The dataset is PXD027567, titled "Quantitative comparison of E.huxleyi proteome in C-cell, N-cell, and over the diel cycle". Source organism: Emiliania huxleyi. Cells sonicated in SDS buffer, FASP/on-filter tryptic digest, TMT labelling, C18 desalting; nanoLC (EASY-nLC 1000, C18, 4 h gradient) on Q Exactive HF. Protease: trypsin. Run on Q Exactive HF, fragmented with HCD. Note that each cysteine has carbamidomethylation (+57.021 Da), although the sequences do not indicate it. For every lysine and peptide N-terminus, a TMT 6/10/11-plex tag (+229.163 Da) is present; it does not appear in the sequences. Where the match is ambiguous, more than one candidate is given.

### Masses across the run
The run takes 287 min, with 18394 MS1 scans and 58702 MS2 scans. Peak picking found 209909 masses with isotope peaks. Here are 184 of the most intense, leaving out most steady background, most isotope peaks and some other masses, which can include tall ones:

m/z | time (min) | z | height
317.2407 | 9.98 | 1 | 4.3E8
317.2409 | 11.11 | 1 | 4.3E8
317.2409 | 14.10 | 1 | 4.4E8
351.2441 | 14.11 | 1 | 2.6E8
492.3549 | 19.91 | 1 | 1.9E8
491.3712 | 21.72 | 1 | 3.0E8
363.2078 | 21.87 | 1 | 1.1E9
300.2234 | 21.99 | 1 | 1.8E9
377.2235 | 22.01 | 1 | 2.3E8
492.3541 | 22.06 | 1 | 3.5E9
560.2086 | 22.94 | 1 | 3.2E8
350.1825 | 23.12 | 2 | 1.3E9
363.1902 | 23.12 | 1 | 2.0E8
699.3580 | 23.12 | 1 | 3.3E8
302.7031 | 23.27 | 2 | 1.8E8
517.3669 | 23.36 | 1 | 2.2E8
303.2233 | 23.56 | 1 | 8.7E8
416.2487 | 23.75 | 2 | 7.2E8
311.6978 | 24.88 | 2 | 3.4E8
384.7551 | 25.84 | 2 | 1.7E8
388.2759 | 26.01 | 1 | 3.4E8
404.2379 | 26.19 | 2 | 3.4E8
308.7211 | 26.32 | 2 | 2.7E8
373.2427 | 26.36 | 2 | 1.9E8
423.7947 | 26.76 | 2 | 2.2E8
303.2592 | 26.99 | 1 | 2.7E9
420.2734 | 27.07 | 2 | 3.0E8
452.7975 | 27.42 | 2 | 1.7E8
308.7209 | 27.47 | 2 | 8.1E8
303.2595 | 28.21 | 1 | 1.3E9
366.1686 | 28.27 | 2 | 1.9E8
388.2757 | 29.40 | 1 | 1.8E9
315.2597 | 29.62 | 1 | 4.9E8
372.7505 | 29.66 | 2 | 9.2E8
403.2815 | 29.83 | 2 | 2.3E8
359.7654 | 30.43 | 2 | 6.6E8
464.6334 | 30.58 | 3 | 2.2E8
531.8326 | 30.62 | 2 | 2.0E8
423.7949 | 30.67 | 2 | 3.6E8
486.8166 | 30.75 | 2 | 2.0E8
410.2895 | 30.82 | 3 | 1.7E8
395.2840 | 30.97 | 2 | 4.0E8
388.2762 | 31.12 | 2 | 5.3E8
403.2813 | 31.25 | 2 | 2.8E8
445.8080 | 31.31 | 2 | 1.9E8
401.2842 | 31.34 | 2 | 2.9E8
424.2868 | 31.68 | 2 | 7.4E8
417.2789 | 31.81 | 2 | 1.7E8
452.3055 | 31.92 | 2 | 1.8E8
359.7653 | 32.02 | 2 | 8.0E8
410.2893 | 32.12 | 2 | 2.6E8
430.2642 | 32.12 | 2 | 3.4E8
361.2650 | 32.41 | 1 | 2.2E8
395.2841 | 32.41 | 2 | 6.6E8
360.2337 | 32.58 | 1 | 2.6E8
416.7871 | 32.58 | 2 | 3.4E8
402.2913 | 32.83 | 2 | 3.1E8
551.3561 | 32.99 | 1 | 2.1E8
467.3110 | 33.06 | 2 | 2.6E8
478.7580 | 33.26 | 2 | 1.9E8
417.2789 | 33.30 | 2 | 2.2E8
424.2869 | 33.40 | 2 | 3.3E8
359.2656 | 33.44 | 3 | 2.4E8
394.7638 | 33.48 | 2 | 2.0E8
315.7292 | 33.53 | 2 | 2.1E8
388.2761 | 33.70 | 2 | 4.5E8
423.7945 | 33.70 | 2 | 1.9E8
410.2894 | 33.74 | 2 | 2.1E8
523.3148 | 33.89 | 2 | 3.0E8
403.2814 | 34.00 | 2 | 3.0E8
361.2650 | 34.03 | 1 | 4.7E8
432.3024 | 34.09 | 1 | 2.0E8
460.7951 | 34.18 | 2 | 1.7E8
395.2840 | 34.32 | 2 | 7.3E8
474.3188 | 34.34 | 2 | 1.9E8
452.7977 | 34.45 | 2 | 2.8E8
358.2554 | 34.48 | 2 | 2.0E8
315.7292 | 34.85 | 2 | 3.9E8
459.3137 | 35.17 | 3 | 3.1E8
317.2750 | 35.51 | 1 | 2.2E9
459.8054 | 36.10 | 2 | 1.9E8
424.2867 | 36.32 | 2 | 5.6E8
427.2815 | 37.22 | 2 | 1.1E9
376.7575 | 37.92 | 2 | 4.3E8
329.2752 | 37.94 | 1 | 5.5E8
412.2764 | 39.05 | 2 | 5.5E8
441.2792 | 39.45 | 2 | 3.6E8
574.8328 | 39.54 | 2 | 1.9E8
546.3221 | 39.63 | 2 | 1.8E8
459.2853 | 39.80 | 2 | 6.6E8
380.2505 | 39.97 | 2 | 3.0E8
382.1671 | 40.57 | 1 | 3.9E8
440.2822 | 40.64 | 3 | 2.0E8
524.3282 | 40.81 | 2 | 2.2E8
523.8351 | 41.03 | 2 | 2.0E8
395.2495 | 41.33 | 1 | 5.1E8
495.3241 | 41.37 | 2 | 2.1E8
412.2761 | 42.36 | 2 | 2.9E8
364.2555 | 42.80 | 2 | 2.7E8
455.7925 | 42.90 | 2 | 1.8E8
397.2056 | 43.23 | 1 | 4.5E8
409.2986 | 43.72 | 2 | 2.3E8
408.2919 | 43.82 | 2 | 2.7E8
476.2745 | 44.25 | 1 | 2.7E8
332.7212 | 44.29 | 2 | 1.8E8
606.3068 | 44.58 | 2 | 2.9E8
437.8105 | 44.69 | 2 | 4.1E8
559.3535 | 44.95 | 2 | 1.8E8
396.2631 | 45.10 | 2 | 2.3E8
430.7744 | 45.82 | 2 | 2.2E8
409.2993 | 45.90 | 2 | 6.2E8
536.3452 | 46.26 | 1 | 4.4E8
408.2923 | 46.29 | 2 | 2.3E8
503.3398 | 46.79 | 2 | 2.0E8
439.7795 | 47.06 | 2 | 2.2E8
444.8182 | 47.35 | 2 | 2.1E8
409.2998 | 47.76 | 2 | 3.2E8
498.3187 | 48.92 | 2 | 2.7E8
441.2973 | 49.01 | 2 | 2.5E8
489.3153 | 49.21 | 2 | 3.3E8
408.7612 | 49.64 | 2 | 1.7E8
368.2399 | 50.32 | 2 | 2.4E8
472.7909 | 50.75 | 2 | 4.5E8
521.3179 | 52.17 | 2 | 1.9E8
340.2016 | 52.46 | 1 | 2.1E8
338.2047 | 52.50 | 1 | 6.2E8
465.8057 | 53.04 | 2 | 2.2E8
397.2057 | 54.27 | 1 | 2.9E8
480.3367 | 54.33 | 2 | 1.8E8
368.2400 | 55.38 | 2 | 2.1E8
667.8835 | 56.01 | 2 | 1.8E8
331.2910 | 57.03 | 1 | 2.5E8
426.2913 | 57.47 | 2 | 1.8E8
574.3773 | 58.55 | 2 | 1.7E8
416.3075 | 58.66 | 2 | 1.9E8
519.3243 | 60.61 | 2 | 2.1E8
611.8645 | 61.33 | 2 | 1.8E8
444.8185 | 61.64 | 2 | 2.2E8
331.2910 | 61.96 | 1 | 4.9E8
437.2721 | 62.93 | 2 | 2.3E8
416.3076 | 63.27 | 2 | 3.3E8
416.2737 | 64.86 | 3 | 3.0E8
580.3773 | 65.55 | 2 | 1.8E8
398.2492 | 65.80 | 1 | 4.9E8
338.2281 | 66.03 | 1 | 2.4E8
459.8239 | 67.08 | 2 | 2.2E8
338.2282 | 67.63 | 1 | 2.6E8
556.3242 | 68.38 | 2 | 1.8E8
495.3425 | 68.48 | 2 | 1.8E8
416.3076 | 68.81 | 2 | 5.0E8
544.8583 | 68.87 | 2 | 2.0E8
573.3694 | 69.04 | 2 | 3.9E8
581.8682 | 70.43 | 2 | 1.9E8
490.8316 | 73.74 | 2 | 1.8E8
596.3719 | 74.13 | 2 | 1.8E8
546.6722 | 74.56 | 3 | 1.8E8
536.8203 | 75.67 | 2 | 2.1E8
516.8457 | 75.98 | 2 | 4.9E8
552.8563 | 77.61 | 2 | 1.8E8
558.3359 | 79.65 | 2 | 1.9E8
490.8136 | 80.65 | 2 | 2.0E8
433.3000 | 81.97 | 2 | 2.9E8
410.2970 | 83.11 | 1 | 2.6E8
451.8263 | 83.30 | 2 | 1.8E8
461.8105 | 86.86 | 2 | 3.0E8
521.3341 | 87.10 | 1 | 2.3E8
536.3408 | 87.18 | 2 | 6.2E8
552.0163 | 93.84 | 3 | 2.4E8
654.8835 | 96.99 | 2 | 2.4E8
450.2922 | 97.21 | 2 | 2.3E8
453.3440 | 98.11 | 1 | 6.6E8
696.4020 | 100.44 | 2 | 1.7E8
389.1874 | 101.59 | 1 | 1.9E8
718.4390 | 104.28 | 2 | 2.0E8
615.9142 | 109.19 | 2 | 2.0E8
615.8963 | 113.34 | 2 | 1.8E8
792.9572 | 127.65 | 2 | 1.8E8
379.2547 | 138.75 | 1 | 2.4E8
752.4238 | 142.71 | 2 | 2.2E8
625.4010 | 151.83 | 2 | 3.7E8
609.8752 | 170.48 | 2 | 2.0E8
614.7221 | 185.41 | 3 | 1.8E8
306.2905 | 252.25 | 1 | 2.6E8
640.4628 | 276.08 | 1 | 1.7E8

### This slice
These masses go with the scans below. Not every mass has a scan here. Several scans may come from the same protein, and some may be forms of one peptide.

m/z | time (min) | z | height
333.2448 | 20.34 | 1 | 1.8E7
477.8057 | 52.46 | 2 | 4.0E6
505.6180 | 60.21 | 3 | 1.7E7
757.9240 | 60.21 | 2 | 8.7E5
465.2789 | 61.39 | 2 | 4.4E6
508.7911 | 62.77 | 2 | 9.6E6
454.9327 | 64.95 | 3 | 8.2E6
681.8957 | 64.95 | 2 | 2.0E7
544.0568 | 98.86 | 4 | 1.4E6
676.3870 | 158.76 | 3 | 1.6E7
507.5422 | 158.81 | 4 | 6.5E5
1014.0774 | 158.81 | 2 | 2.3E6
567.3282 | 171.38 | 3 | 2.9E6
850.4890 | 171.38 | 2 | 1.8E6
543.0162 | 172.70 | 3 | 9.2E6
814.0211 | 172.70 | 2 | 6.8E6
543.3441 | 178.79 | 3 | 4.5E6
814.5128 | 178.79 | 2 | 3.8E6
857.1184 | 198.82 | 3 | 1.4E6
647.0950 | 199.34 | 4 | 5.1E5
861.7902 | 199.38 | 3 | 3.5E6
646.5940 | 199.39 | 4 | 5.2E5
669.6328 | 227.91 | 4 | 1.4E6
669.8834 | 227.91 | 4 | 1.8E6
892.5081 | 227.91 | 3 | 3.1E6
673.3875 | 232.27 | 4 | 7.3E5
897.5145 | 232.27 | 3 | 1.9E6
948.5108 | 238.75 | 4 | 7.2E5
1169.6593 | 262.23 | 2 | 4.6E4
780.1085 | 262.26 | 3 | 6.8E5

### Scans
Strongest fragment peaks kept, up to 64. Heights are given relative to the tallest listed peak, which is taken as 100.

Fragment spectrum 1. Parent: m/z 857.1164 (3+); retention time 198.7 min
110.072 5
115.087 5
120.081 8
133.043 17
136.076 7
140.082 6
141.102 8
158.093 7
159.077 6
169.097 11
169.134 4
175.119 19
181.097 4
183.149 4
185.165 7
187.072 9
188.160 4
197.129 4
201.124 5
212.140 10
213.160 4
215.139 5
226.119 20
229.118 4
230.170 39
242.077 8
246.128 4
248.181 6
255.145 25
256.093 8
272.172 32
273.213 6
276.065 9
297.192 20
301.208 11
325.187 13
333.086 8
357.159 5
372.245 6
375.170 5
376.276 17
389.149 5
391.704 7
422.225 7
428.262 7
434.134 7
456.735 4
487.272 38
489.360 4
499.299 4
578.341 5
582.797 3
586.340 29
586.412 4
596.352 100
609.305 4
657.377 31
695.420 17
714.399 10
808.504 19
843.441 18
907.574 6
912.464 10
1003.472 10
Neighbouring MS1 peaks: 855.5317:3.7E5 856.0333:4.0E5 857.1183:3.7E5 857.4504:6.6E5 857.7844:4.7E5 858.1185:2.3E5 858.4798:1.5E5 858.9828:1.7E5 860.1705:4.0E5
Fragment matches: 175.119 [y1 +R]; 272.172 [y2 +P]; 428.262 [y4 +GV]; 499.299 [y5 +A]; 596.352 [y6 +P]; 695.420 [y7 +V]; 808.504 [y8 +L]; 907.574 [y9 +V]; 301.208 [b1 +A]; 372.245 [b2 +A]; 487.272 [b3 +D]; 586.340 [b4 +V]; 657.377 [b5 +A]; 714.399 [b6 +G]; 843.441 [b7 +E]; 1003.472 [b8 +C]; 158.093 [y1-NH3]; 255.145 [y2-NH3]; 273.213 [a1]; 141.102 [PA-CO internal]; 159.077 [TG internal]; 169.097 [PA internal]; 169.134 [VP-CO internal]; 185.165 [LV-CO internal]; 187.072 [AD internal]; 197.129 [VP internal]; 201.124 [DL-CO internal]; 213.160 [LV internal]; 215.139 [LT internal]; 226.119 [PAG internal]; 229.118 [DL internal]; 276.065 [CD internal]; 325.187 [VPAG internal]; 333.086 [GCD internal]; 357.159 [CLT-H2O internal]; 375.170 [CLT internal]; 389.149 [CDL internal]; 434.134 [TGCD internal]; 133.043 [imm C(cam)]; 230.170 [intact tag]
Candidate peptides: {"AADVAGECLTGCDLVLVPAGVPR": "99%"}
Source protein: Malate dehydrogenase (EMIHUDRAFT_448597, R1B7T2)

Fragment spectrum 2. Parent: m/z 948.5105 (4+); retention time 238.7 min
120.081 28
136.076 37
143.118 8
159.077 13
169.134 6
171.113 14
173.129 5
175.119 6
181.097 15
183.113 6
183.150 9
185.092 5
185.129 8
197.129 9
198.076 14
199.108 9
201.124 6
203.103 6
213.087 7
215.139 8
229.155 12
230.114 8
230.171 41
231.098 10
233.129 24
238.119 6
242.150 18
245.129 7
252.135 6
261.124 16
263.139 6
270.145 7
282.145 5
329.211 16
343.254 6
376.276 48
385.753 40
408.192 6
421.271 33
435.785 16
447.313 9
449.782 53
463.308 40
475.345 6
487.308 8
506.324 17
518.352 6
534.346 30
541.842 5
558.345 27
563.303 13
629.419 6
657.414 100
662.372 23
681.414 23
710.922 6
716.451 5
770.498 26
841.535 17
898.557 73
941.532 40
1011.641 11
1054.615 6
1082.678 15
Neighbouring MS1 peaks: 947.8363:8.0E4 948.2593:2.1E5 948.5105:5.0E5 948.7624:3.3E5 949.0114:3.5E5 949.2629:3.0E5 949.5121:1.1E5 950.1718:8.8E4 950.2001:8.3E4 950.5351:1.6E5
Fragment matches: 376.276 [y1 +K]; 463.308 [y2 +S]; 534.346 [y3 +A]; 681.414 [y4 +F]; 941.532 [y6 +PY]; 1054.615 [y7 +L]; 343.254 [b1 +L]; 487.308 [b3 +GS]; 558.345 [b4 +A]; 657.414 [b5 +V]; 770.498 [b6 +L]; 841.535 [b7 +A]; 898.557 [b8 +G]; 1011.641 [b9 +L]; 1082.678 [b10 +A]; 629.419 [a5]; 143.118 [AV-CO internal]; 159.077 [SA internal]; 171.113 [AV internal]; 173.129 [VT-CO internal]; 181.097 [TP-H2O internal]; 183.113 [VT-H2O internal]; 185.092 [TT-H2O internal]; 185.129 [LA internal]; 199.108 [TP internal]; 201.124 [VT internal]; 203.103 [TT internal]; 213.087 [TE-H2O internal]; 230.114 [AGT internal]; 231.098 [TE internal]; 233.129 [PY-CO internal]; 242.150 [LAG internal]; 261.124 [PY internal]; 263.139 [YV internal]; 408.192 [PYF internal]; 120.081 [imm F]; 136.076 [imm Y]; 230.171 [intact tag]
Candidate peptides: {"LGSAVLAGLAGTPTTECAYVASSVTELPYFASK isolated at M+1": "90%"}
Source protein: a variant or close relative of Malate dehydrogenase (EMIHUDRAFT_448597, R1B7T2)

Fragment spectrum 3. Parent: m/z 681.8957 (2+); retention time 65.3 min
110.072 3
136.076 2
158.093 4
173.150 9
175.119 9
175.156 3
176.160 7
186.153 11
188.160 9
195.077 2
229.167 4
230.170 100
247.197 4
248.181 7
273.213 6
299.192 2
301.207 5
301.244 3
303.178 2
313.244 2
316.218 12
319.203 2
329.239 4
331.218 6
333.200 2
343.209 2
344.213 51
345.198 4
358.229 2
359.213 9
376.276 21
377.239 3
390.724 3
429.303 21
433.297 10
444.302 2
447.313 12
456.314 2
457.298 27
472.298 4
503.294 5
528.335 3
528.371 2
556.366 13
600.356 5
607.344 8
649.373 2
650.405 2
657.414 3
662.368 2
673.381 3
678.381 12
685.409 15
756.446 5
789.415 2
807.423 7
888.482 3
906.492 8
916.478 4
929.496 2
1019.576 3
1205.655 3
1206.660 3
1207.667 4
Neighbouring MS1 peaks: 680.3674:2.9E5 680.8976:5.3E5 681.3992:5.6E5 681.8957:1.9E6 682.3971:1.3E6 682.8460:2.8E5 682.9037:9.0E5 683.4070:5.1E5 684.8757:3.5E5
Fragment matches: 376.276 [y1 +K]; 447.313 [y2 +A]; 607.344 [y3 +C]; 678.381 [y4 +A]; 807.423 [y5 +E]; 906.492 [y6 +V]; 1019.576 [y7 +I]; 344.213 [b1 +N]; 457.298 [b2 +I]; 556.366 [b3 +V]; 685.409 [b4 +E]; 756.446 [b5 +A]; 916.478 [b6 +C]; 789.415 [y5-H2O]; 888.482 [y6-H2O]; 316.218 [a1]; 429.303 [a2]; 528.371 [a3]; 657.414 [a4]; 673.381 [parent-NH3++]; 230.170 [intact tag]
Candidate peptides: {"NIVEACAK": "99%"}
Source protein: Malate dehydrogenase (EMIHUDRAFT_448597, R1B7T2)

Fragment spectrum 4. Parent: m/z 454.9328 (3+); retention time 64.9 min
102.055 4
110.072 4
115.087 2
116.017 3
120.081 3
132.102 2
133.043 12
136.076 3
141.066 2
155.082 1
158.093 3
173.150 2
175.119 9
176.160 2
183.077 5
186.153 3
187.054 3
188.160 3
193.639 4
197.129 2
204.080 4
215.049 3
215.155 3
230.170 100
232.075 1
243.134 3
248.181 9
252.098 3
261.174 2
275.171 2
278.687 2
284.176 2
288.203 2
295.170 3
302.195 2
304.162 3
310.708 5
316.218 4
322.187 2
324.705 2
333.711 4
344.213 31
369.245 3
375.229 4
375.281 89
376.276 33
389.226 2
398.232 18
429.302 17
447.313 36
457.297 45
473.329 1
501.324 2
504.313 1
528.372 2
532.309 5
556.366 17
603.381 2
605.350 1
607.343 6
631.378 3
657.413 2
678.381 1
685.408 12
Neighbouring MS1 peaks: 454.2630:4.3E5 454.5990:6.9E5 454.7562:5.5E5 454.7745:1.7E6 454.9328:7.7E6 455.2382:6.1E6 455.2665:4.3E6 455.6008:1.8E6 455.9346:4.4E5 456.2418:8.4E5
Same neutral mass as scan 3, in a different charge state and at about the same time. Shared peaks include scan 3's b1, b2, b3, b4, y1, y2, y3 and y4.
Fragment matches: 376.276 [y1 +K]; 447.313 [y2 +A]; 607.343 [y3 +C]; 678.381 [y4 +A]; 344.213 [b1 +N]; 457.297 [b2 +I]; 556.366 [b3 +V]; 685.408 [b4 +E]; 316.218 [a1]; 429.302 [a2]; 528.372 [a3]; 657.413 [a4]; 102.055 [imm E]; 133.043 [imm C(cam)]; 230.170 [intact tag]
Candidate peptides: {"NIVEACAK": "99%"}
Source protein: Malate dehydrogenase (EMIHUDRAFT_448597, R1B7T2)

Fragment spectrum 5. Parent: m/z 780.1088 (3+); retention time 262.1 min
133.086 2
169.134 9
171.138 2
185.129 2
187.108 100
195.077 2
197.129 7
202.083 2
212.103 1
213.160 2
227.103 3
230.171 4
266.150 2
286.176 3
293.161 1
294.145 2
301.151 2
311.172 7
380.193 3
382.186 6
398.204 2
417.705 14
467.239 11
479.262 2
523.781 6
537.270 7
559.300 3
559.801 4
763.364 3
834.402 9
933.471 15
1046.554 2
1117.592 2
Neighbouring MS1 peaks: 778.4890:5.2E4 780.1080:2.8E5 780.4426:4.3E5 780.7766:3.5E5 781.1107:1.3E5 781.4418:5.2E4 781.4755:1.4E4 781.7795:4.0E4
Fragment matches: 187.108 [y2 +PA]; 286.176 [y3 +V]; 537.270 [b2 +FC]; 763.364 [b4 +PE]; 834.402 [b5 +A]; 933.471 [b6 +V]; 1046.554 [b7 +I]; 1117.592 [b8 +A]; 169.134 [PV-CO internal]; 185.129 [IA internal]; 197.129 [PV internal]; 202.083 [NS internal]; 212.103 [NP internal]; 213.160 [VI internal]; 227.103 [PE internal]; 301.151 [VNS internal]; 311.172 [VNP internal]; 398.204 [PVNS internal]; 230.171 [intact tag]
Candidate peptides: {"FCPEAVIALIVNPVNSVVPA": "90%"}
Source protein: Malate dehydrogenase (EMIHUDRAFT_448597, R1B7T2)

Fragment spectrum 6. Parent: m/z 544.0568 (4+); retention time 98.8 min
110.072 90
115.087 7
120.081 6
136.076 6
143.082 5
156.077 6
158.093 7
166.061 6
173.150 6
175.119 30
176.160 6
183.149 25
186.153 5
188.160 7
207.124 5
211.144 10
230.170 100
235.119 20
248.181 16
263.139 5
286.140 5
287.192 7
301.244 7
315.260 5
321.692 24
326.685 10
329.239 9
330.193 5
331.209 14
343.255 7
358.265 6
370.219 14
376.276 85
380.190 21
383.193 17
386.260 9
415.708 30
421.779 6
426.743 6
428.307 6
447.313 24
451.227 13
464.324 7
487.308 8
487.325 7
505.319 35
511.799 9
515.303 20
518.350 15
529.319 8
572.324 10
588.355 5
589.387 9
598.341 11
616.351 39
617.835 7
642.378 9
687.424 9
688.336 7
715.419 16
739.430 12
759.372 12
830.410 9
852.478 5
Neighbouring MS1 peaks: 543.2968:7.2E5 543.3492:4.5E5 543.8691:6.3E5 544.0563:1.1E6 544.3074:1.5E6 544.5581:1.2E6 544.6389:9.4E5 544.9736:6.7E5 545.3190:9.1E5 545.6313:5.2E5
Fragment matches: 376.276 [y1 +K]; 505.319 [y2 +E]; 642.378 [y3 +H]; 321.692 [y3++]; 739.430 [y4 +P]; 370.219 [y4++]; 287.192 [b1 +G]; 386.260 [b2 +V]; 515.303 [b3 +E]; 616.351 [b4 +T]; 715.419 [b5 +V]; 852.478 [b6 +H]; 426.743 [b6++]; 617.835 [b10++]; 598.341 [b4-H2O]; 358.265 [a2]; 487.308 [a3]; 588.355 [a4]; 687.424 [a5]; 183.149 [PL-CO internal]; 207.124 [HP-CO internal]; 211.144 [PL internal]; 235.119 [HP internal]; 286.140 [LGD internal]; 383.193 [PLGD internal]; 110.072 [imm H]; 230.170 [intact tag]
Candidate peptides: {"GVETVHPLGDLSPHEK": "99%"}
Source protein: a variant or close relative of Malate dehydrogenase (EMIHUDRAFT_448597, R1B7T2)

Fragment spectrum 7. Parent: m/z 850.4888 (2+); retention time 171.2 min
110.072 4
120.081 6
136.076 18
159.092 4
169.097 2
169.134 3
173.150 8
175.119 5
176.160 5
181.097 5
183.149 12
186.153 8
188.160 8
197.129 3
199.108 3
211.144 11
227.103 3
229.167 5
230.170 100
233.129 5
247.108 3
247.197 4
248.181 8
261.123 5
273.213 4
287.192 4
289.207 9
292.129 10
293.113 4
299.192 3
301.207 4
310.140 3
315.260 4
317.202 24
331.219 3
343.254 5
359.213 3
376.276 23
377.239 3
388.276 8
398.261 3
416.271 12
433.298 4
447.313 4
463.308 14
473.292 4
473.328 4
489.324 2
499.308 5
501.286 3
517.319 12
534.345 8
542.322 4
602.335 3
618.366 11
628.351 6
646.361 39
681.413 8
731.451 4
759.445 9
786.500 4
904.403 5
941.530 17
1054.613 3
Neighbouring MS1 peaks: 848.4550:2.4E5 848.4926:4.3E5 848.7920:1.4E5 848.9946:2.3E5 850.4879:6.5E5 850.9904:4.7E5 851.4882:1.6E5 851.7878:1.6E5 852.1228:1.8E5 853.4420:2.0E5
Fragment matches: 376.276 [y1 +K]; 463.308 [y2 +S]; 534.345 [y3 +A]; 681.413 [y4 +F]; 941.530 [y6 +PY]; 1054.613 [y7 +L]; 317.202 [b1 +S]; 416.271 [b2 +V]; 517.319 [b3 +T]; 646.361 [b4 +E]; 759.445 [b5 +L]; 398.261 [b2-H2O]; 499.308 [b3-H2O]; 628.351 [b4-H2O]; 289.207 [a1]; 388.276 [a2]; 489.324 [a3]; 618.366 [a4]; 731.451 [a5]; 183.149 [LP-CO internal]; 211.144 [LP internal]; 233.129 [PY-CO internal]; 261.123 [PY internal]; 120.081 [imm F]; 136.076 [imm Y]; 230.170 [intact tag]
Candidate peptides: {"SVTELPYFASK": "99%"}
Source protein: a variant or close relative of Malate dehydrogenase (EMIHUDRAFT_448597, R1B7T2)

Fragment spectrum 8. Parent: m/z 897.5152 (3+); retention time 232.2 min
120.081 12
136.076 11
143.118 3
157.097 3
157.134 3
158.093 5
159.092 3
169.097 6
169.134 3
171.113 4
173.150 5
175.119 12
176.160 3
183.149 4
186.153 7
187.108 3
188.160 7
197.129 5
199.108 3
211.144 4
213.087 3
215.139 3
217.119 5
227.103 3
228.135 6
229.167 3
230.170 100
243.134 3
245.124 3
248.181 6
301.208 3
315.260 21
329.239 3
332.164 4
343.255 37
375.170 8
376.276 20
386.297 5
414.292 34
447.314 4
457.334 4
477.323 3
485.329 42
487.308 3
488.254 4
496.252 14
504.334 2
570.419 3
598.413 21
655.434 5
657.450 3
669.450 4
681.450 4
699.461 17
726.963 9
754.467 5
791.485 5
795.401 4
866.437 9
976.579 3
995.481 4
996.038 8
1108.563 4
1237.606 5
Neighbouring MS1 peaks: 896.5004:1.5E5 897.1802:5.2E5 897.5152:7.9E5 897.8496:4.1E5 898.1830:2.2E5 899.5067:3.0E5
Fragment matches: 175.119 [y1 +R]; 496.252 [y4 +YAS]; 795.401 [y7 +GLE]; 866.437 [y8 +A]; 995.481 [y9 +E]; 1108.563 [y10 +I]; 1237.606 [y11 +E]; 996.038 [y16++]; 343.255 [b1 +L]; 414.292 [b2 +A]; 485.329 [b3 +A]; 598.413 [b4 +L]; 699.461 [b5 +T]; 669.450 [b9++]; 726.963 [b10++ +D]; 791.485 [b11++ +E]; 976.579 [b15++]; 158.093 [y1-NH3]; 245.124 [y2-NH3]; 681.450 [b5-H2O]; 315.260 [a1]; 386.297 [a2]; 457.334 [a3]; 570.419 [a4]; 143.118 [GL-CO internal]; 169.097 [PA internal]; 171.113 [GL internal]; 197.129 [LT-H2O internal]; 199.108 [TP internal]; 215.139 [LT internal]; 243.134 [EI internal]; 754.467 [PALKD internal]; 136.076 [imm Y]; 230.170 [intact tag]
Candidate peptides: {"LAALTPALKDEIEAGLEYASR isolated at M+1": "99%"}
Source protein: a variant or close relative of Malate dehydrogenase (EMIHUDRAFT_448597, R1B7T2)

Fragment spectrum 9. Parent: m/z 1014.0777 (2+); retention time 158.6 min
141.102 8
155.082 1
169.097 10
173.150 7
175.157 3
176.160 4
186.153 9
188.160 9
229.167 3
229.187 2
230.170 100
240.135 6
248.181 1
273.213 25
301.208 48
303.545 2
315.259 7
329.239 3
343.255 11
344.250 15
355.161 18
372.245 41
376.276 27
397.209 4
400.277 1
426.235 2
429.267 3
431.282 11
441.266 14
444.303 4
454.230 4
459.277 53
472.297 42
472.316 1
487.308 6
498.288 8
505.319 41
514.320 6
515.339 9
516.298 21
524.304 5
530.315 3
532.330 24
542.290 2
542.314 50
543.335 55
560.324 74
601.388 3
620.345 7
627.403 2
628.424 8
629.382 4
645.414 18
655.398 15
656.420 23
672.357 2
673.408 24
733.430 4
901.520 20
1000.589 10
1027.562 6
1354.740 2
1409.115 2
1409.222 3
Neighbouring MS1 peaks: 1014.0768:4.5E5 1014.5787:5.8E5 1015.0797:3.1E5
Fragment matches: 376.276 [y1 +K]; 505.319 [y2 +E]; 620.345 [y3 +D]; 733.430 [y4 +L]; 901.520 [y6 +PA]; 1000.589 [y7 +V]; 1354.740 [y11]; 301.208 [b1 +A]; 372.245 [b2 +A]; 459.277 [b3 +S]; 560.324 [b4 +T]; 673.408 [b5 +I]; 1027.562 [b9]; 487.308 [y2-H2O]; 441.266 [b3-H2O]; 542.314 [b4-H2O]; 655.398 [b5-H2O]; 273.213 [a1]; 344.250 [a2]; 431.282 [a3]; 532.330 [a4]; 645.414 [a5]; 141.102 [PA-CO internal]; 169.097 [PA internal]; 240.135 [PAA internal]; 355.161 [PAAD internal]; 397.209 [PALD internal]; 454.230 [PAADV internal]; 230.170 [intact tag]
Candidate peptides: {"AASTIPAADVPALDEK": "99%"}
Source protein: a variant or close relative of Malate dehydrogenase (EMIHUDRAFT_448597, R1B7T2)

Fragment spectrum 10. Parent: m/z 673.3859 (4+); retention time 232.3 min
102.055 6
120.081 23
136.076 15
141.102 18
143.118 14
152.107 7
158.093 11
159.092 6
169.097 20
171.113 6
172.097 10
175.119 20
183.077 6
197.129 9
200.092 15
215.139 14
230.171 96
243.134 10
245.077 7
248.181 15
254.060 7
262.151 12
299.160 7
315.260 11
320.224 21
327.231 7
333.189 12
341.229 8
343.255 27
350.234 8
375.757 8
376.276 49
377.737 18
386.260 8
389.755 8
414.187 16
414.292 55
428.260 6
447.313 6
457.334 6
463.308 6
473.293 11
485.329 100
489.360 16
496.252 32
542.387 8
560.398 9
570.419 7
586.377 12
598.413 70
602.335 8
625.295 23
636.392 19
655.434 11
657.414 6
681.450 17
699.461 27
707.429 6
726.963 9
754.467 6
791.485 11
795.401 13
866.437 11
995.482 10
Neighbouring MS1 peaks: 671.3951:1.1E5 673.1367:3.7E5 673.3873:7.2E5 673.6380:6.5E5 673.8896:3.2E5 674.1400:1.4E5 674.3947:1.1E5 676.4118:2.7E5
Fragment matches: 175.119 [y1 +R]; 262.151 [y2 +S]; 333.189 [y3 +A]; 496.252 [y4 +Y]; 625.295 [y5 +E]; 795.401 [y7 +GL]; 866.437 [y8 +A]; 995.482 [y9 +E]; 343.255 [b1 +L]; 414.292 [b2 +A]; 485.329 [b3 +A]; 598.413 [b4 +L]; 699.461 [b5 +T]; 726.963 [b10++]; 791.485 [b11++ +E]; 158.093 [y1-NH3]; 681.450 [b5-H2O]; 315.260 [a1]; 457.334 [a3]; 570.419 [a4]; 141.102 [PA-CO internal]; 143.118 [GL-CO internal]; 169.097 [PA internal]; 171.113 [GL internal]; 197.129 [LT-H2O internal]; 215.139 [LT internal]; 243.134 [EI internal]; 245.077 [DE internal]; 473.293 [KD internal]; 542.387 [ALK internal]; 586.377 [LKD internal]; 602.335 [KDE internal]; 657.414 [ALKD internal]; 754.467 [PALKD internal]; 102.055 [imm E]; 136.076 [imm Y]; 230.171 [intact tag]
Candidate peptides: {"LAALTPALKDEIEAGLEYASR isolated at M+1": "99%"}
Source protein: a variant or close relative of Malate dehydrogenase (EMIHUDRAFT_448597, R1B7T2)

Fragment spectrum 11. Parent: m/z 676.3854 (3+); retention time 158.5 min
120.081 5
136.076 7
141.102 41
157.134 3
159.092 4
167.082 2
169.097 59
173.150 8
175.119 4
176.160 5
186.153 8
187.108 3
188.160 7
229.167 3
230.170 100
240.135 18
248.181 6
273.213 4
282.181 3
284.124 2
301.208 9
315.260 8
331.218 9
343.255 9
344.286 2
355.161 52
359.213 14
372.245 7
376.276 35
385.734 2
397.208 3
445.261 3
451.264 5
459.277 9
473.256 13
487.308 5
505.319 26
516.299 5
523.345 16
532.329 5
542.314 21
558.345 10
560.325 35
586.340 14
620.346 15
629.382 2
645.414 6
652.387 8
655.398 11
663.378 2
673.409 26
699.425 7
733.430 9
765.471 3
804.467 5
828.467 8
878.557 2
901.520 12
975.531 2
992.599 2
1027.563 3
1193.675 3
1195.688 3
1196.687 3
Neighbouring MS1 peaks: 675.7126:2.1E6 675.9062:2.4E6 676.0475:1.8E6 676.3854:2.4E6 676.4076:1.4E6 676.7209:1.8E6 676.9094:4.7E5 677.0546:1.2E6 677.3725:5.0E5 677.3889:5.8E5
The same neutral mass as scan 9, in a different charge state and at about the same time. The peaks in common include scan 9's b4, b5, b9, y1, y2, y3, y4 and y6.
Fragment matches: 376.276 [y1 +K]; 505.319 [y2 +E]; 620.346 [y3 +D]; 733.430 [y4 +L]; 804.467 [y5 +A]; 901.520 [y6 +P]; 451.264 [y6++]; 301.208 [b1 +A]; 372.245 [b2 +A]; 459.277 [b3 +S]; 560.325 [b4 +T]; 673.409 [b5 +I]; 1027.563 [b9]; 487.308 [y2-H2O]; 542.314 [b4-H2O]; 655.398 [b5-H2O]; 273.213 [a1]; 532.329 [a4]; 645.414 [a5]; 240.135 [PAA internal]; 282.181 [IPA internal]; 355.161 [PAAD internal]; 397.208 [PALD internal]; 230.170 [intact tag]
Candidate peptides: {"AASTIPAADVPALDEK": "99%"}
Source protein: a variant or close relative of Malate dehydrogenase (EMIHUDRAFT_448597, R1B7T2)

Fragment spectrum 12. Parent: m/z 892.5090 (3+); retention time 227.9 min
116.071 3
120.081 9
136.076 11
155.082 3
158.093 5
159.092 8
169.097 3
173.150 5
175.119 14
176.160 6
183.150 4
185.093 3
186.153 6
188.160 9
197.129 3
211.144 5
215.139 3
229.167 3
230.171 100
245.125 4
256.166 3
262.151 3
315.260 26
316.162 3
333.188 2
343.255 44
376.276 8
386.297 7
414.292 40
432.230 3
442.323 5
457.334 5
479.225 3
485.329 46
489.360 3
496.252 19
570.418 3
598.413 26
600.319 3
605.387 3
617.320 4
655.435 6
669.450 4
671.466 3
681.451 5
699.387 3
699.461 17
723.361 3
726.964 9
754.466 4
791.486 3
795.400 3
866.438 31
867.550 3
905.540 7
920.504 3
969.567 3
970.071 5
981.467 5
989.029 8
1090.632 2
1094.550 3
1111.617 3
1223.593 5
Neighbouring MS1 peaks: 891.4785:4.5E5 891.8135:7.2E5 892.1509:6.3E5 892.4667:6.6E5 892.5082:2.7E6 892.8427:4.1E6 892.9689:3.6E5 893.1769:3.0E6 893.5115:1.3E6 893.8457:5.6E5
Fragment matches: 175.119 [y1 +R]; 262.151 [y2 +S]; 333.188 [y3 +A]; 496.252 [y4 +Y]; 795.400 [y7 +GLE]; 866.438 [y8 +A]; 981.467 [y9 +D]; 1094.550 [y10 +I]; 1223.593 [y11 +E]; 989.029 [y16++]; 343.255 [b1 +L]; 414.292 [b2 +A]; 485.329 [b3 +A]; 598.413 [b4 +L]; 699.461 [b5 +T]; 867.550 [b7 +PA]; 669.450 [b9++ +LK]; 726.964 [b10++ +D]; 791.486 [b11++ +E]; 905.540 [b13++ +ID]; 969.567 [b15++ +AG]; 1090.632 [b17++ +LE]; 158.093 [y1-NH3]; 245.125 [y2-NH3]; 316.162 [y3-NH3]; 479.225 [y4-NH3]; 681.451 [b5-H2O]; 315.260 [a1]; 386.297 [a2]; 457.334 [a3]; 570.418 [a4]; 671.466 [a5]; 169.097 [PA internal]; 197.129 [LT-H2O internal]; 215.139 [LT internal]; 256.166 [AAL internal]; 754.466 [PALKD internal]; 136.076 [imm Y]; 230.171 [intact tag]; 970.071 [b15++ isotope]
Candidate peptides: {"LAALTPALKDEIDAGLEYASR": "99%"}
Source protein: a variant or close relative of Malate dehydrogenase (EMIHUDRAFT_448597, R1B7T2)

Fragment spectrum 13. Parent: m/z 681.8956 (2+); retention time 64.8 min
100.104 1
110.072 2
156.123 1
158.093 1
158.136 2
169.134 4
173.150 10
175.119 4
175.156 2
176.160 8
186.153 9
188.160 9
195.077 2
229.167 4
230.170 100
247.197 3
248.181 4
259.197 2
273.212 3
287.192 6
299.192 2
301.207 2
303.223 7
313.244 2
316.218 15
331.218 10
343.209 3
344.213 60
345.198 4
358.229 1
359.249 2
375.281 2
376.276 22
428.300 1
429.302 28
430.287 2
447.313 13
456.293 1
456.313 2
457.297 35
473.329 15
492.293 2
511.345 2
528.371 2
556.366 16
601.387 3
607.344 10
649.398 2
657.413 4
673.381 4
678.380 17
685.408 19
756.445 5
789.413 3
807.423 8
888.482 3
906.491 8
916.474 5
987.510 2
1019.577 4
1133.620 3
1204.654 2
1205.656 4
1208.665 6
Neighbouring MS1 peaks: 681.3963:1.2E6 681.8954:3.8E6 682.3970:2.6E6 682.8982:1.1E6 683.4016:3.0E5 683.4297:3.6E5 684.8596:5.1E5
Same neutral mass as scan 4, at another charge and at about the same time. The peaks in common include scan 4's b1, b2, b3, b4, y1, y2, y3 and y4.
Fragment matches: 376.276 [y1 +K]; 447.313 [y2 +A]; 607.344 [y3 +C]; 678.380 [y4 +A]; 807.423 [y5 +E]; 906.491 [y6 +V]; 1019.577 [y7 +I]; 344.213 [b1 +N]; 457.297 [b2 +I]; 556.366 [b3 +V]; 685.408 [b4 +E]; 756.445 [b5 +A]; 916.474 [b6 +C]; 987.510 [b7 +A]; 359.249 [y1-NH3]; 430.287 [y2-NH3]; 789.413 [y5-H2O]; 888.482 [y6-H2O]; 316.218 [a1]; 429.302 [a2]; 528.371 [a3]; 657.413 [a4]; 673.381 [parent-NH3++]; 230.170 [intact tag]
Candidate peptides: {"NIVEACAK": "99%"}
Source protein: Malate dehydrogenase (EMIHUDRAFT_448597, R1B7T2)

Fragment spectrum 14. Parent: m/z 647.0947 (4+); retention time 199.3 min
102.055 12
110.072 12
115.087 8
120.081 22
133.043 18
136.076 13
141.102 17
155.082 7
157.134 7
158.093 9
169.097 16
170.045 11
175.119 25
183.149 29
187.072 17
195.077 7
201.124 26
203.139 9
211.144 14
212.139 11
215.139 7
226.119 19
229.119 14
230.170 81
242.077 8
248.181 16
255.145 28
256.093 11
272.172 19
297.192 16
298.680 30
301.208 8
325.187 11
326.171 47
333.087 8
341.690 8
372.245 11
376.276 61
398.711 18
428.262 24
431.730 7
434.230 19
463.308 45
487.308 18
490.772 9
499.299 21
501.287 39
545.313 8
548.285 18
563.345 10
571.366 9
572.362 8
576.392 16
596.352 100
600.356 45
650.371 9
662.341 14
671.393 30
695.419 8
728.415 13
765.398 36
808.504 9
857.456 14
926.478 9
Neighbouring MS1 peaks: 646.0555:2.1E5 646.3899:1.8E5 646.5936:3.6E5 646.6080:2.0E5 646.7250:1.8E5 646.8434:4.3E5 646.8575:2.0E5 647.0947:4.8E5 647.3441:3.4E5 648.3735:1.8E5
Fragment matches: 175.119 [y1 +R]; 272.172 [y2 +P]; 428.262 [y4 +GV]; 499.299 [y5 +A]; 596.352 [y6 +P]; 298.680 [y6++]; 695.419 [y7 +V]; 808.504 [y8 +L]; 301.208 [b1 +A]; 372.245 [b2 +A]; 501.287 [b3 +E]; 600.356 [b4 +V]; 671.393 [b5 +A]; 728.415 [b6 +G]; 857.456 [b7 +E]; 158.093 [y1-NH3]; 255.145 [y2-NH3]; 572.362 [a4]; 226.119 [PAG internal]; 325.187 [VPAG internal]; 333.087 [GCD internal]; 102.055 [imm E]; 133.043 [imm C(cam)]; 230.170 [intact tag]
Candidate peptides: {"AAEVAGECLTGCDLVLVPAGVPR isolated at M+2": "99%"}
Source protein: a variant or close relative of Malate dehydrogenase (EMIHUDRAFT_448597, R1B7T2)

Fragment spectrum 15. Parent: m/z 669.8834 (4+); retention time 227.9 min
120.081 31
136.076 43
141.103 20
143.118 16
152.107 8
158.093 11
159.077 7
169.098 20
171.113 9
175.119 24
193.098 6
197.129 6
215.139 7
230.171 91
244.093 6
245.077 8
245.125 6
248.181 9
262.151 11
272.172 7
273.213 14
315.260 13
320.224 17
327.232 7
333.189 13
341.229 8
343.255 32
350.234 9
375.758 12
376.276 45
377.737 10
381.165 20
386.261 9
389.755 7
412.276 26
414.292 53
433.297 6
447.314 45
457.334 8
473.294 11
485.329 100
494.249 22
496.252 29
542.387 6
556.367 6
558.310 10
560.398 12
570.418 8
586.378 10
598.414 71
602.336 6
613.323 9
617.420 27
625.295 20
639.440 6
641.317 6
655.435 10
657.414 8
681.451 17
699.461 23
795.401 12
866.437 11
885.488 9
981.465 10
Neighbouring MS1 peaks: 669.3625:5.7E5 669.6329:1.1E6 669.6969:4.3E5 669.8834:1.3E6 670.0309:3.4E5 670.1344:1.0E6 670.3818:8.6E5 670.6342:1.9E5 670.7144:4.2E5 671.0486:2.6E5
Fragment matches: 175.119 [y1 +R]; 262.151 [y2 +S]; 333.189 [y3 +A]; 496.252 [y4 +Y]; 625.295 [y5 +E]; 795.401 [y7 +GL]; 866.437 [y8 +A]; 981.465 [y9 +D]; 343.255 [b1 +L]; 414.292 [b2 +A]; 485.329 [b3 +A]; 598.414 [b4 +L]; 699.461 [b5 +T]; 158.093 [y1-NH3]; 245.125 [y2-NH3]; 681.451 [b5-H2O]; 315.260 [a1]; 457.334 [a3]; 570.418 [a4]; 141.103 [PA-CO internal]; 143.118 [GL-CO internal]; 159.077 [AS internal]; 169.098 [PA internal]; 171.113 [GL internal]; 197.129 [LT-H2O internal]; 215.139 [LT internal]; 244.093 [DAG internal]; 245.077 [DE internal]; 473.294 [KD internal]; 542.387 [ALK internal]; 586.378 [LKD internal]; 602.336 [KDE internal]; 639.440 [PALK internal]; 657.414 [ALKD internal]; 136.076 [imm Y]; 230.171 [intact tag]
Candidate peptides: {"LAALTPALKDEIDAGLEYASR isolated at M+1": "99%"}
Source protein: a variant or close relative of Malate dehydrogenase (EMIHUDRAFT_448597, R1B7T2)

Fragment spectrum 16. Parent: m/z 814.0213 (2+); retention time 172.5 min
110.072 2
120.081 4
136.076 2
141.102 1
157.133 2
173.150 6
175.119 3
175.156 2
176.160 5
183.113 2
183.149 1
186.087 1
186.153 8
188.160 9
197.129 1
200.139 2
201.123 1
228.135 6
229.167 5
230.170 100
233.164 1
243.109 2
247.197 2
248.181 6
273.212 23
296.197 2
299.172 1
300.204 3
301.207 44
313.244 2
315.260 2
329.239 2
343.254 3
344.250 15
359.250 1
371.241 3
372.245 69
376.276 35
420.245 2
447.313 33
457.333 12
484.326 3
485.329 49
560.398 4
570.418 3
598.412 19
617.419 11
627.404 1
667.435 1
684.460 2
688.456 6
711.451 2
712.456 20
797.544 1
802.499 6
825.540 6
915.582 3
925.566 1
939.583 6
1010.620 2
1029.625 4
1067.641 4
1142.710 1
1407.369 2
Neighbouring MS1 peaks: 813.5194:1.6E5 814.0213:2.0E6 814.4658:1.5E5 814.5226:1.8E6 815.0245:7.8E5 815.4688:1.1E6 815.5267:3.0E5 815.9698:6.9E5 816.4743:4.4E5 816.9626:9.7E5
Fragment matches: 376.276 [y1 +K]; 447.313 [y2 +A]; 560.398 [y3 +I]; 617.419 [y4 +G]; 688.456 [y5 +A]; 802.499 [y6 +N]; 915.582 [y7 +I]; 1029.625 [y8 +N]; 1142.710 [y9 +L]; 301.207 [b1 +A]; 372.245 [b2 +A]; 485.329 [b3 +L]; 598.412 [b4 +L]; 712.456 [b5 +N]; 825.540 [b6 +I]; 939.583 [b7 +N]; 1010.620 [b8 +A]; 1067.641 [b9 +G]; 359.250 [y1-NH3]; 273.212 [a1]; 344.250 [a2]; 457.333 [a3]; 570.418 [a4]; 684.460 [a5]; 797.544 [a6]; 186.087 [NA internal]; 200.139 [LN-CO internal]; 228.135 [LN internal]; 243.109 [NAG internal]; 299.172 [INA internal]; 230.170 [intact tag]
Candidate peptides: {"AALLNINAGIAK": "99%"}
Source protein: a variant or close relative of Malate dehydrogenase (EMIHUDRAFT_448597, R1B7T2)

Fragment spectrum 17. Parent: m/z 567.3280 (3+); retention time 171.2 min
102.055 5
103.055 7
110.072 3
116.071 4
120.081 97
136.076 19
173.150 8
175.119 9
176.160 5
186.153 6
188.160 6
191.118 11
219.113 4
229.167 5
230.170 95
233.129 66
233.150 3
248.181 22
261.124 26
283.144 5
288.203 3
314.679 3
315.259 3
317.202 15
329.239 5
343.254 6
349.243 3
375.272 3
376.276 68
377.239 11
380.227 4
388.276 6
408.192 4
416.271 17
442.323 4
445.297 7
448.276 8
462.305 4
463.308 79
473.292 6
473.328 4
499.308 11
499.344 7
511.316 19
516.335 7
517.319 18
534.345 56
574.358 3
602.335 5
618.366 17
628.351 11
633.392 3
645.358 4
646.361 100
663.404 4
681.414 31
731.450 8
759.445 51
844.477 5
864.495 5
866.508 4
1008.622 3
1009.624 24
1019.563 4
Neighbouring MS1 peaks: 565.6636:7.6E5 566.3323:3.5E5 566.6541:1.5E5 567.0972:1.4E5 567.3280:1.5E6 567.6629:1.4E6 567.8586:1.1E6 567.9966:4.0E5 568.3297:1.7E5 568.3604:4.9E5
Same neutral mass as scan 7, at another charge and at about the same time. The peaks in common include that scan's b2, b3, b4, b5, y1, y2, y3 and y4.
Fragment matches: 376.276 [y1 +K]; 463.308 [y2 +S]; 534.345 [y3 +A]; 681.414 [y4 +F]; 844.477 [y5 +Y]; 317.202 [b1 +S]; 416.271 [b2 +V]; 517.319 [b3 +T]; 646.361 [b4 +E]; 759.445 [b5 +L]; 1019.563 [b7 +PY]; 445.297 [y2-H2O]; 516.335 [y3-H2O]; 663.404 [y4-H2O]; 499.308 [b3-H2O]; 628.351 [b4-H2O]; 388.276 [a2]; 618.366 [a4]; 731.450 [a5]; 191.118 [FA-CO internal]; 219.113 [FA internal]; 233.129 [PY-CO internal]; 261.124 [PY internal]; 408.192 [PYF internal]; 102.055 [imm E]; 120.081 [imm F]; 136.076 [imm Y]; 230.170 [intact tag]
Candidate peptides: {"SVTELPYFASK": "99%"}
Source protein: a variant or close relative of Malate dehydrogenase (EMIHUDRAFT_448597, R1B7T2)

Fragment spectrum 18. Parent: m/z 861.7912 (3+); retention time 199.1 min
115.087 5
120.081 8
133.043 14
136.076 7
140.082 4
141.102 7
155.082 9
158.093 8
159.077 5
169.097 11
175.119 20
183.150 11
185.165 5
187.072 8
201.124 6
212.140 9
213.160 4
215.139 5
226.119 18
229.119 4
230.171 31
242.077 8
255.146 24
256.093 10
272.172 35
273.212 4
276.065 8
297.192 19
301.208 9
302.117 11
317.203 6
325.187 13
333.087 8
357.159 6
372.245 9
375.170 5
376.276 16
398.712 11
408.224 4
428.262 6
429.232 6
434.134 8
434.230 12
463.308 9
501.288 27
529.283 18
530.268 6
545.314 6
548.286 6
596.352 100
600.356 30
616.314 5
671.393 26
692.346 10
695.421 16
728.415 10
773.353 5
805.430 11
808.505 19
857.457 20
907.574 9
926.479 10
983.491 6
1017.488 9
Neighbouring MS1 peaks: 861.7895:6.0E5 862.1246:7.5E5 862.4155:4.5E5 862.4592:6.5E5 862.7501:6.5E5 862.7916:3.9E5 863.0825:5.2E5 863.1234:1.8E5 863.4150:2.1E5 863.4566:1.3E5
Fragment matches: 175.119 [y1 +R]; 272.172 [y2 +P]; 428.262 [y4 +GV]; 596.352 [y6 +PA]; 695.421 [y7 +V]; 808.505 [y8 +L]; 907.574 [y9 +V]; 301.208 [b1 +A]; 372.245 [b2 +A]; 501.288 [b3 +E]; 600.356 [b4 +V]; 671.393 [b5 +A]; 728.415 [b6 +G]; 857.457 [b7 +E]; 1017.488 [b8 +C]; 158.093 [y1-NH3]; 255.146 [y2-NH3]; 983.491 [y19-H2O++]; 273.212 [a1]; 141.102 [PA-CO internal]; 159.077 [TG internal]; 169.097 [PA internal]; 185.165 [LV-CO internal]; 187.072 [GE internal]; 201.124 [EV-CO internal]; 213.160 [LV internal]; 215.139 [LT internal]; 226.119 [PAG internal]; 229.119 [EV internal]; 276.065 [CD internal]; 325.187 [VPAG internal]; 333.087 [GCD internal]; 357.159 [CLT-H2O internal]; 375.170 [CLT internal]; 434.134 [TGCD internal]; 133.043 [imm C(cam)]; 230.171 [intact tag]
Candidate peptides: {"AAEVAGECLTGCDLVLVPAGVPR": "99%"}
Source protein: a variant or close relative of Malate dehydrogenase (EMIHUDRAFT_448597, R1B7T2)

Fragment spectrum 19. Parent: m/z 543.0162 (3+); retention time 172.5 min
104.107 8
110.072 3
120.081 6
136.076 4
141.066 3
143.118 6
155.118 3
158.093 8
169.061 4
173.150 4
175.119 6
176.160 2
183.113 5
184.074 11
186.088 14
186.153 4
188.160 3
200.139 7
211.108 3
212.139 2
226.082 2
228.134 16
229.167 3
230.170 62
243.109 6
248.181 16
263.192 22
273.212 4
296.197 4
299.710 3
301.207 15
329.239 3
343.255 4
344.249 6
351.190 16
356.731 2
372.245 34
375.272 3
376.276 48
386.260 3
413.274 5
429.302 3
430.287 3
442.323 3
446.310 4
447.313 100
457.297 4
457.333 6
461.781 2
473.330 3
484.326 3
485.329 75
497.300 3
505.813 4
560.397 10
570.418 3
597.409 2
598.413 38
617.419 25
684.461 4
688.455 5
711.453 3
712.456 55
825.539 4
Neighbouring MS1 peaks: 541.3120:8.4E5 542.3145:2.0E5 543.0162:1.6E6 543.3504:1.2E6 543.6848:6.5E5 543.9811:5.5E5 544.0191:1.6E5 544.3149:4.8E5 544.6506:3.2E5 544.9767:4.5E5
The same neutral mass as scan 16, at another charge and at about the same time. Shared peaks include scan 16's b4, b5, b6, y1, y2, y3, y4 and y5.
Fragment matches: 376.276 [y1 +K]; 447.313 [y2 +A]; 560.397 [y3 +I]; 617.419 [y4 +G]; 688.455 [y5 +A]; 301.207 [b1 +A]; 372.245 [b2 +A]; 485.329 [b3 +L]; 598.413 [b4 +L]; 712.456 [b5 +N]; 825.539 [b6 +I]; 429.302 [y2-H2O]; 430.287 [y2-NH3]; 273.212 [a1]; 344.249 [a2]; 457.333 [a3]; 570.418 [a4]; 684.461 [a5]; 158.093 [NA-CO internal]; 186.088 [NA internal]; 200.139 [LN-CO internal]; 228.134 [LN internal]; 243.109 [NAG internal]; 230.170 [intact tag]
Candidate peptides: {"AALLNINAGIAK": "99%"}
Source protein: a variant or close relative of Malate dehydrogenase (EMIHUDRAFT_448597, R1B7T2)

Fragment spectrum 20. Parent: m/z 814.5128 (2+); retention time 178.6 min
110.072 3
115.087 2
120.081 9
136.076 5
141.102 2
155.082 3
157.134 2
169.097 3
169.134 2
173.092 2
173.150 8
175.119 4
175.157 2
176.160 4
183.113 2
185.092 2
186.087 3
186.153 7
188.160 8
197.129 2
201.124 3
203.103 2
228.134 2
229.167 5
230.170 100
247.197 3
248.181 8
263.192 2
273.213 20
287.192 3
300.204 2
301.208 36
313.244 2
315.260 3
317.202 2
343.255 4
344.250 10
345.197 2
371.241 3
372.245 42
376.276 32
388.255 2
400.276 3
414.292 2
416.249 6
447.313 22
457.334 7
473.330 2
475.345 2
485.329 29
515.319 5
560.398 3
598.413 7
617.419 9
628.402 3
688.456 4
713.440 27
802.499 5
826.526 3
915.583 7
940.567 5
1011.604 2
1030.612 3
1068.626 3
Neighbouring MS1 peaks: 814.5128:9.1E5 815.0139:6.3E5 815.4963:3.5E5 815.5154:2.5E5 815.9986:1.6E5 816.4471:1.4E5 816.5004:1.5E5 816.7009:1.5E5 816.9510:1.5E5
Fragment matches: 376.276 [y1 +K]; 447.313 [y2 +A]; 560.398 [y3 +I]; 617.419 [y4 +G]; 688.456 [y5 +A]; 802.499 [y6 +N]; 915.583 [y7 +I]; 1030.612 [y8 +D]; 301.208 [b1 +A]; 372.245 [b2 +A]; 485.329 [b3 +L]; 598.413 [b4 +L]; 713.440 [b5 +D]; 826.526 [b6 +I]; 940.567 [b7 +N]; 1011.604 [b8 +A]; 1068.626 [b9 +G]; 273.213 [a1]; 344.250 [a2]; 457.334 [a3]; 186.087 [NA internal]; 228.134 [IN internal]; 230.170 [intact tag]
Candidate peptides: {"AALLDINAGIAK": "99%"}
Source protein: Malate dehydrogenase (EMIHUDRAFT_448597, R1B7T2)

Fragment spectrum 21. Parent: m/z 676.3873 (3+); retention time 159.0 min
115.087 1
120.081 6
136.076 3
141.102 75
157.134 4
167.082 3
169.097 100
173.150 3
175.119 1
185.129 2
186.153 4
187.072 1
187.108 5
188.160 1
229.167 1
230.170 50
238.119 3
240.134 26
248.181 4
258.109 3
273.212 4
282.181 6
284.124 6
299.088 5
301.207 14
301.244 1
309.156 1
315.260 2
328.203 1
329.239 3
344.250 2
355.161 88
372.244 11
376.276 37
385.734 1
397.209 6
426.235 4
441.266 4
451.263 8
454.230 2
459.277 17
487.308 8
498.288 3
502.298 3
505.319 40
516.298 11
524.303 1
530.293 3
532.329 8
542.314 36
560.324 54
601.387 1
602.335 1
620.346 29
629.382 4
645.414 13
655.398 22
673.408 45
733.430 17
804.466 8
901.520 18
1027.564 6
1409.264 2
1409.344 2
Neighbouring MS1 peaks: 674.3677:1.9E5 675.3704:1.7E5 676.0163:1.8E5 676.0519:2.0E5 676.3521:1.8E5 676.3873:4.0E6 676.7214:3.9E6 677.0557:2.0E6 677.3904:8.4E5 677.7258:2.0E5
The same neutral mass as scan 9, in a different charge state and at about the same time. The peaks in common include that scan's b4, b5, b9, y1, y2, y3, y4 and y6.
Fragment matches: 376.276 [y1 +K]; 505.319 [y2 +E]; 620.346 [y3 +D]; 733.430 [y4 +L]; 804.466 [y5 +A]; 901.520 [y6 +P]; 451.263 [y6++]; 301.207 [b1 +A]; 372.244 [b2 +A]; 459.277 [b3 +S]; 560.324 [b4 +T]; 673.408 [b5 +I]; 1027.564 [b9]; 487.308 [y2-H2O]; 602.335 [y3-H2O]; 441.266 [b3-H2O]; 542.314 [b4-H2O]; 655.398 [b5-H2O]; 273.212 [a1]; 344.250 [a2]; 532.329 [a4]; 645.414 [a5]; 141.102 [PA-CO internal]; 157.134 [AL-CO internal]; 169.097 [PA internal]; 185.129 [AL internal]; 187.072 [AD internal]; 240.134 [PAA internal]; 258.109 [AAD internal]; 282.181 [IPA internal]; 355.161 [PAAD internal]; 397.209 [PALD internal]; 454.230 [PAADV internal]; 230.170 [intact tag]
Candidate peptides: {"AASTIPAADVPALDEK": "99%"}
Source protein: a variant or close relative of Malate dehydrogenase (EMIHUDRAFT_448597, R1B7T2)

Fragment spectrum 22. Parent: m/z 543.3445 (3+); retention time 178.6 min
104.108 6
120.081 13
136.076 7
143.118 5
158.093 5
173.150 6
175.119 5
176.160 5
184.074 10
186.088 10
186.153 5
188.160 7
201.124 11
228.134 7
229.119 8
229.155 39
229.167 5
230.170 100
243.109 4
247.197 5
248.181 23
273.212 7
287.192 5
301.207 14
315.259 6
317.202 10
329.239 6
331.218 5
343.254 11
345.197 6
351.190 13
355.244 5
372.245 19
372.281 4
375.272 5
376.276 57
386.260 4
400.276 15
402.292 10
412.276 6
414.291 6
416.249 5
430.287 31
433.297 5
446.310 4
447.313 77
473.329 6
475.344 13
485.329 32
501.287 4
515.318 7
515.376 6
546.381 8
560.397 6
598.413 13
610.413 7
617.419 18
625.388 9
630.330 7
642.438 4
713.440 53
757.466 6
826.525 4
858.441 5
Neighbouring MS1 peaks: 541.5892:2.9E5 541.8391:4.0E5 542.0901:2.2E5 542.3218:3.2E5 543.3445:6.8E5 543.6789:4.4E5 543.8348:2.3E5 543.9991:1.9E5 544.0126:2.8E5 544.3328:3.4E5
The same neutral mass as scan 20, at another charge and at about the same time. The peaks in common include scan 20's b3, b4, b5, b6, y1, y2, y3 and y4.
Fragment matches: 376.276 [y1 +K]; 447.313 [y2 +A]; 560.397 [y3 +I]; 617.419 [y4 +G]; 301.207 [b1 +A]; 372.245 [b2 +A]; 485.329 [b3 +L]; 598.413 [b4 +L]; 713.440 [b5 +D]; 826.525 [b6 +I]; 430.287 [y2-NH3]; 273.212 [a1]; 158.093 [NA-CO internal]; 186.088 [NA internal]; 201.124 [LD-CO internal]; 228.134 [IN internal]; 229.119 [LD internal]; 243.109 [NAG internal]; 230.170 [intact tag]
Candidate peptides: {"AALLDINAGIAK": "99%"}
Source protein: Malate dehydrogenase (EMIHUDRAFT_448597, R1B7T2)

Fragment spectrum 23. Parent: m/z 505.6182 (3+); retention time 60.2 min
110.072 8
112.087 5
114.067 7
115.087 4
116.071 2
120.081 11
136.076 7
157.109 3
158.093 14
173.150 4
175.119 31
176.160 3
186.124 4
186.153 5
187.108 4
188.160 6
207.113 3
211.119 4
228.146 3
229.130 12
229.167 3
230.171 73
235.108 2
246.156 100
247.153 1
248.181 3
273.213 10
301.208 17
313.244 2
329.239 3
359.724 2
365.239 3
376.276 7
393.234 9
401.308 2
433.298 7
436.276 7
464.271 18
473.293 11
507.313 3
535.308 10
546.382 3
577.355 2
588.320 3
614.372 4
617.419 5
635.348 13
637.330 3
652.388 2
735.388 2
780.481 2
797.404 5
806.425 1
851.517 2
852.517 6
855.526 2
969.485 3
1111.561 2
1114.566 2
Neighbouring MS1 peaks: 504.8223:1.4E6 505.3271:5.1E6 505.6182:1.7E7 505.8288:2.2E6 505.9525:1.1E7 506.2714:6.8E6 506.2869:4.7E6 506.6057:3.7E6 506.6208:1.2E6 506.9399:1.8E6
Fragment matches: 175.119 [y1 +R]; 246.156 [y2 +A]; 359.724 [y4++ +KD]; 301.208 [b1 +A]; 464.271 [b2 +Y]; 535.308 [b3 +A]; 797.404 [b5 +FD]; 635.348 [b7++ +KD]; 157.109 [y1-H2O]; 158.093 [y1-NH3]; 228.146 [y2-H2O]; 229.130 [y2-NH3]; 273.213 [a1]; 436.276 [a2]; 507.313 [a3]; 207.113 [YA-CO internal]; 235.108 [YA internal]; 473.293 [DK internal]; 588.320 [DKD internal]; 735.388 [FDKD internal]; 112.087 [imm R-NH3]; 120.081 [imm F]; 136.076 [imm Y]; 230.171 [intact tag]
Candidate peptides: {"AYAFDKDAR": "99%"}
Source protein: Malate dehydrogenase (EMIHUDRAFT_448597, R1B7T2)

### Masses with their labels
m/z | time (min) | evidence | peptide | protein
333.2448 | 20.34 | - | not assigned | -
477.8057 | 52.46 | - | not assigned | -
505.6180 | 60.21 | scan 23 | AYAFDKDAR | Malate dehydrogenase (R1B7T2)
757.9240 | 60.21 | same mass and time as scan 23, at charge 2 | AYAFDKDAR | Malate dehydrogenase (R1B7T2)
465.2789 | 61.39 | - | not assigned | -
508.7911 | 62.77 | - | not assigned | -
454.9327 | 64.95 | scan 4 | NIVEACAK | Malate dehydrogenase (R1B7T2)
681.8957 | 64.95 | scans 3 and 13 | NIVEACAK | Malate dehydrogenase (R1B7T2)
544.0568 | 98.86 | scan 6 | GVETVHPLGDLSPHEK | a variant or close relative of Malate dehydrogenase (R1B7T2)
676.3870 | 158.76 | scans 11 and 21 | AASTIPAADVPALDEK | a variant or close relative of Malate dehydrogenase (R1B7T2)
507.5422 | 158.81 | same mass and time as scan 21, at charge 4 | AASTIPAADVPALDEK | a variant or close relative of Malate dehydrogenase (R1B7T2)
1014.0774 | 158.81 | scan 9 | AASTIPAADVPALDEK | a variant or close relative of Malate dehydrogenase (R1B7T2)
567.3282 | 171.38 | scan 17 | SVTELPYFASK | a variant or close relative of Malate dehydrogenase (R1B7T2)
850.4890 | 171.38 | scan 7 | SVTELPYFASK | a variant or close relative of Malate dehydrogenase (R1B7T2)
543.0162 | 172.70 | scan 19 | AALLNINAGIAK | a variant or close relative of Malate dehydrogenase (R1B7T2)
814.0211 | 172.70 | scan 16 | AALLNINAGIAK | a variant or close relative of Malate dehydrogenase (R1B7T2)
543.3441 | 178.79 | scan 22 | AALLDINAGIAK | Malate dehydrogenase (R1B7T2)
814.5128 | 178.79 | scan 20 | AALLDINAGIAK | Malate dehydrogenase (R1B7T2)
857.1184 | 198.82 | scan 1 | AADVAGECLTGCDLVLVPAGVPR | Malate dehydrogenase (R1B7T2)
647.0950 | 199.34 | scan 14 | AAEVAGECLTGCDLVLVPAGVPR isolated at M+2 | a variant or close relative of Malate dehydrogenase (R1B7T2)
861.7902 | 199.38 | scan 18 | AAEVAGECLTGCDLVLVPAGVPR | a variant or close relative of Malate dehydrogenase (R1B7T2)
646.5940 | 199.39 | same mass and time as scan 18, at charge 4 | AAEVAGECLTGCDLVLVPAGVPR | a variant or close relative of Malate dehydrogenase (R1B7T2)
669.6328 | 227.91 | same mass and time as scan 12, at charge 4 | LAALTPALKDEIDAGLEYASR | a variant or close relative of Malate dehydrogenase (R1B7T2)
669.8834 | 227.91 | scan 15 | LAALTPALKDEIDAGLEYASR isolated at M+1 | a variant or close relative of Malate dehydrogenase (R1B7T2)
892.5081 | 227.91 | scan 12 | LAALTPALKDEIDAGLEYASR | a variant or close relative of Malate dehydrogenase (R1B7T2)
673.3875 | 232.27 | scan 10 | LAALTPALKDEIEAGLEYASR isolated at M+1 | a variant or close relative of Malate dehydrogenase (R1B7T2)
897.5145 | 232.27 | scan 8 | LAALTPALKDEIEAGLEYASR isolated at M+1 | a variant or close relative of Malate dehydrogenase (R1B7T2)
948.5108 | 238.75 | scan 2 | LGSAVLAGLAGTPTTECAYVASSVTELPYFASK isolated at M+1 | a variant or close relative of Malate dehydrogenase (R1B7T2)
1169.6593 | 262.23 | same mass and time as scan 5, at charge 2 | FCPEAVIALIVNPVNSVVPA | Malate dehydrogenase (R1B7T2)
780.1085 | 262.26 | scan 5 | FCPEAVIALIVNPVNSVVPA | Malate dehydrogenase (R1B7T2)

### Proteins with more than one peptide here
- Scans 1, 2, 3, 4, 5, 6, 7, 8, 9, 10, 11, 12, 13, 14, 15, 16, 17, 18, 19, 20, 21, 22 and 23: 13 peptides of Malate dehydrogenase (EMIHUDRAFT_448597, R1B7T2) or of its close relatives.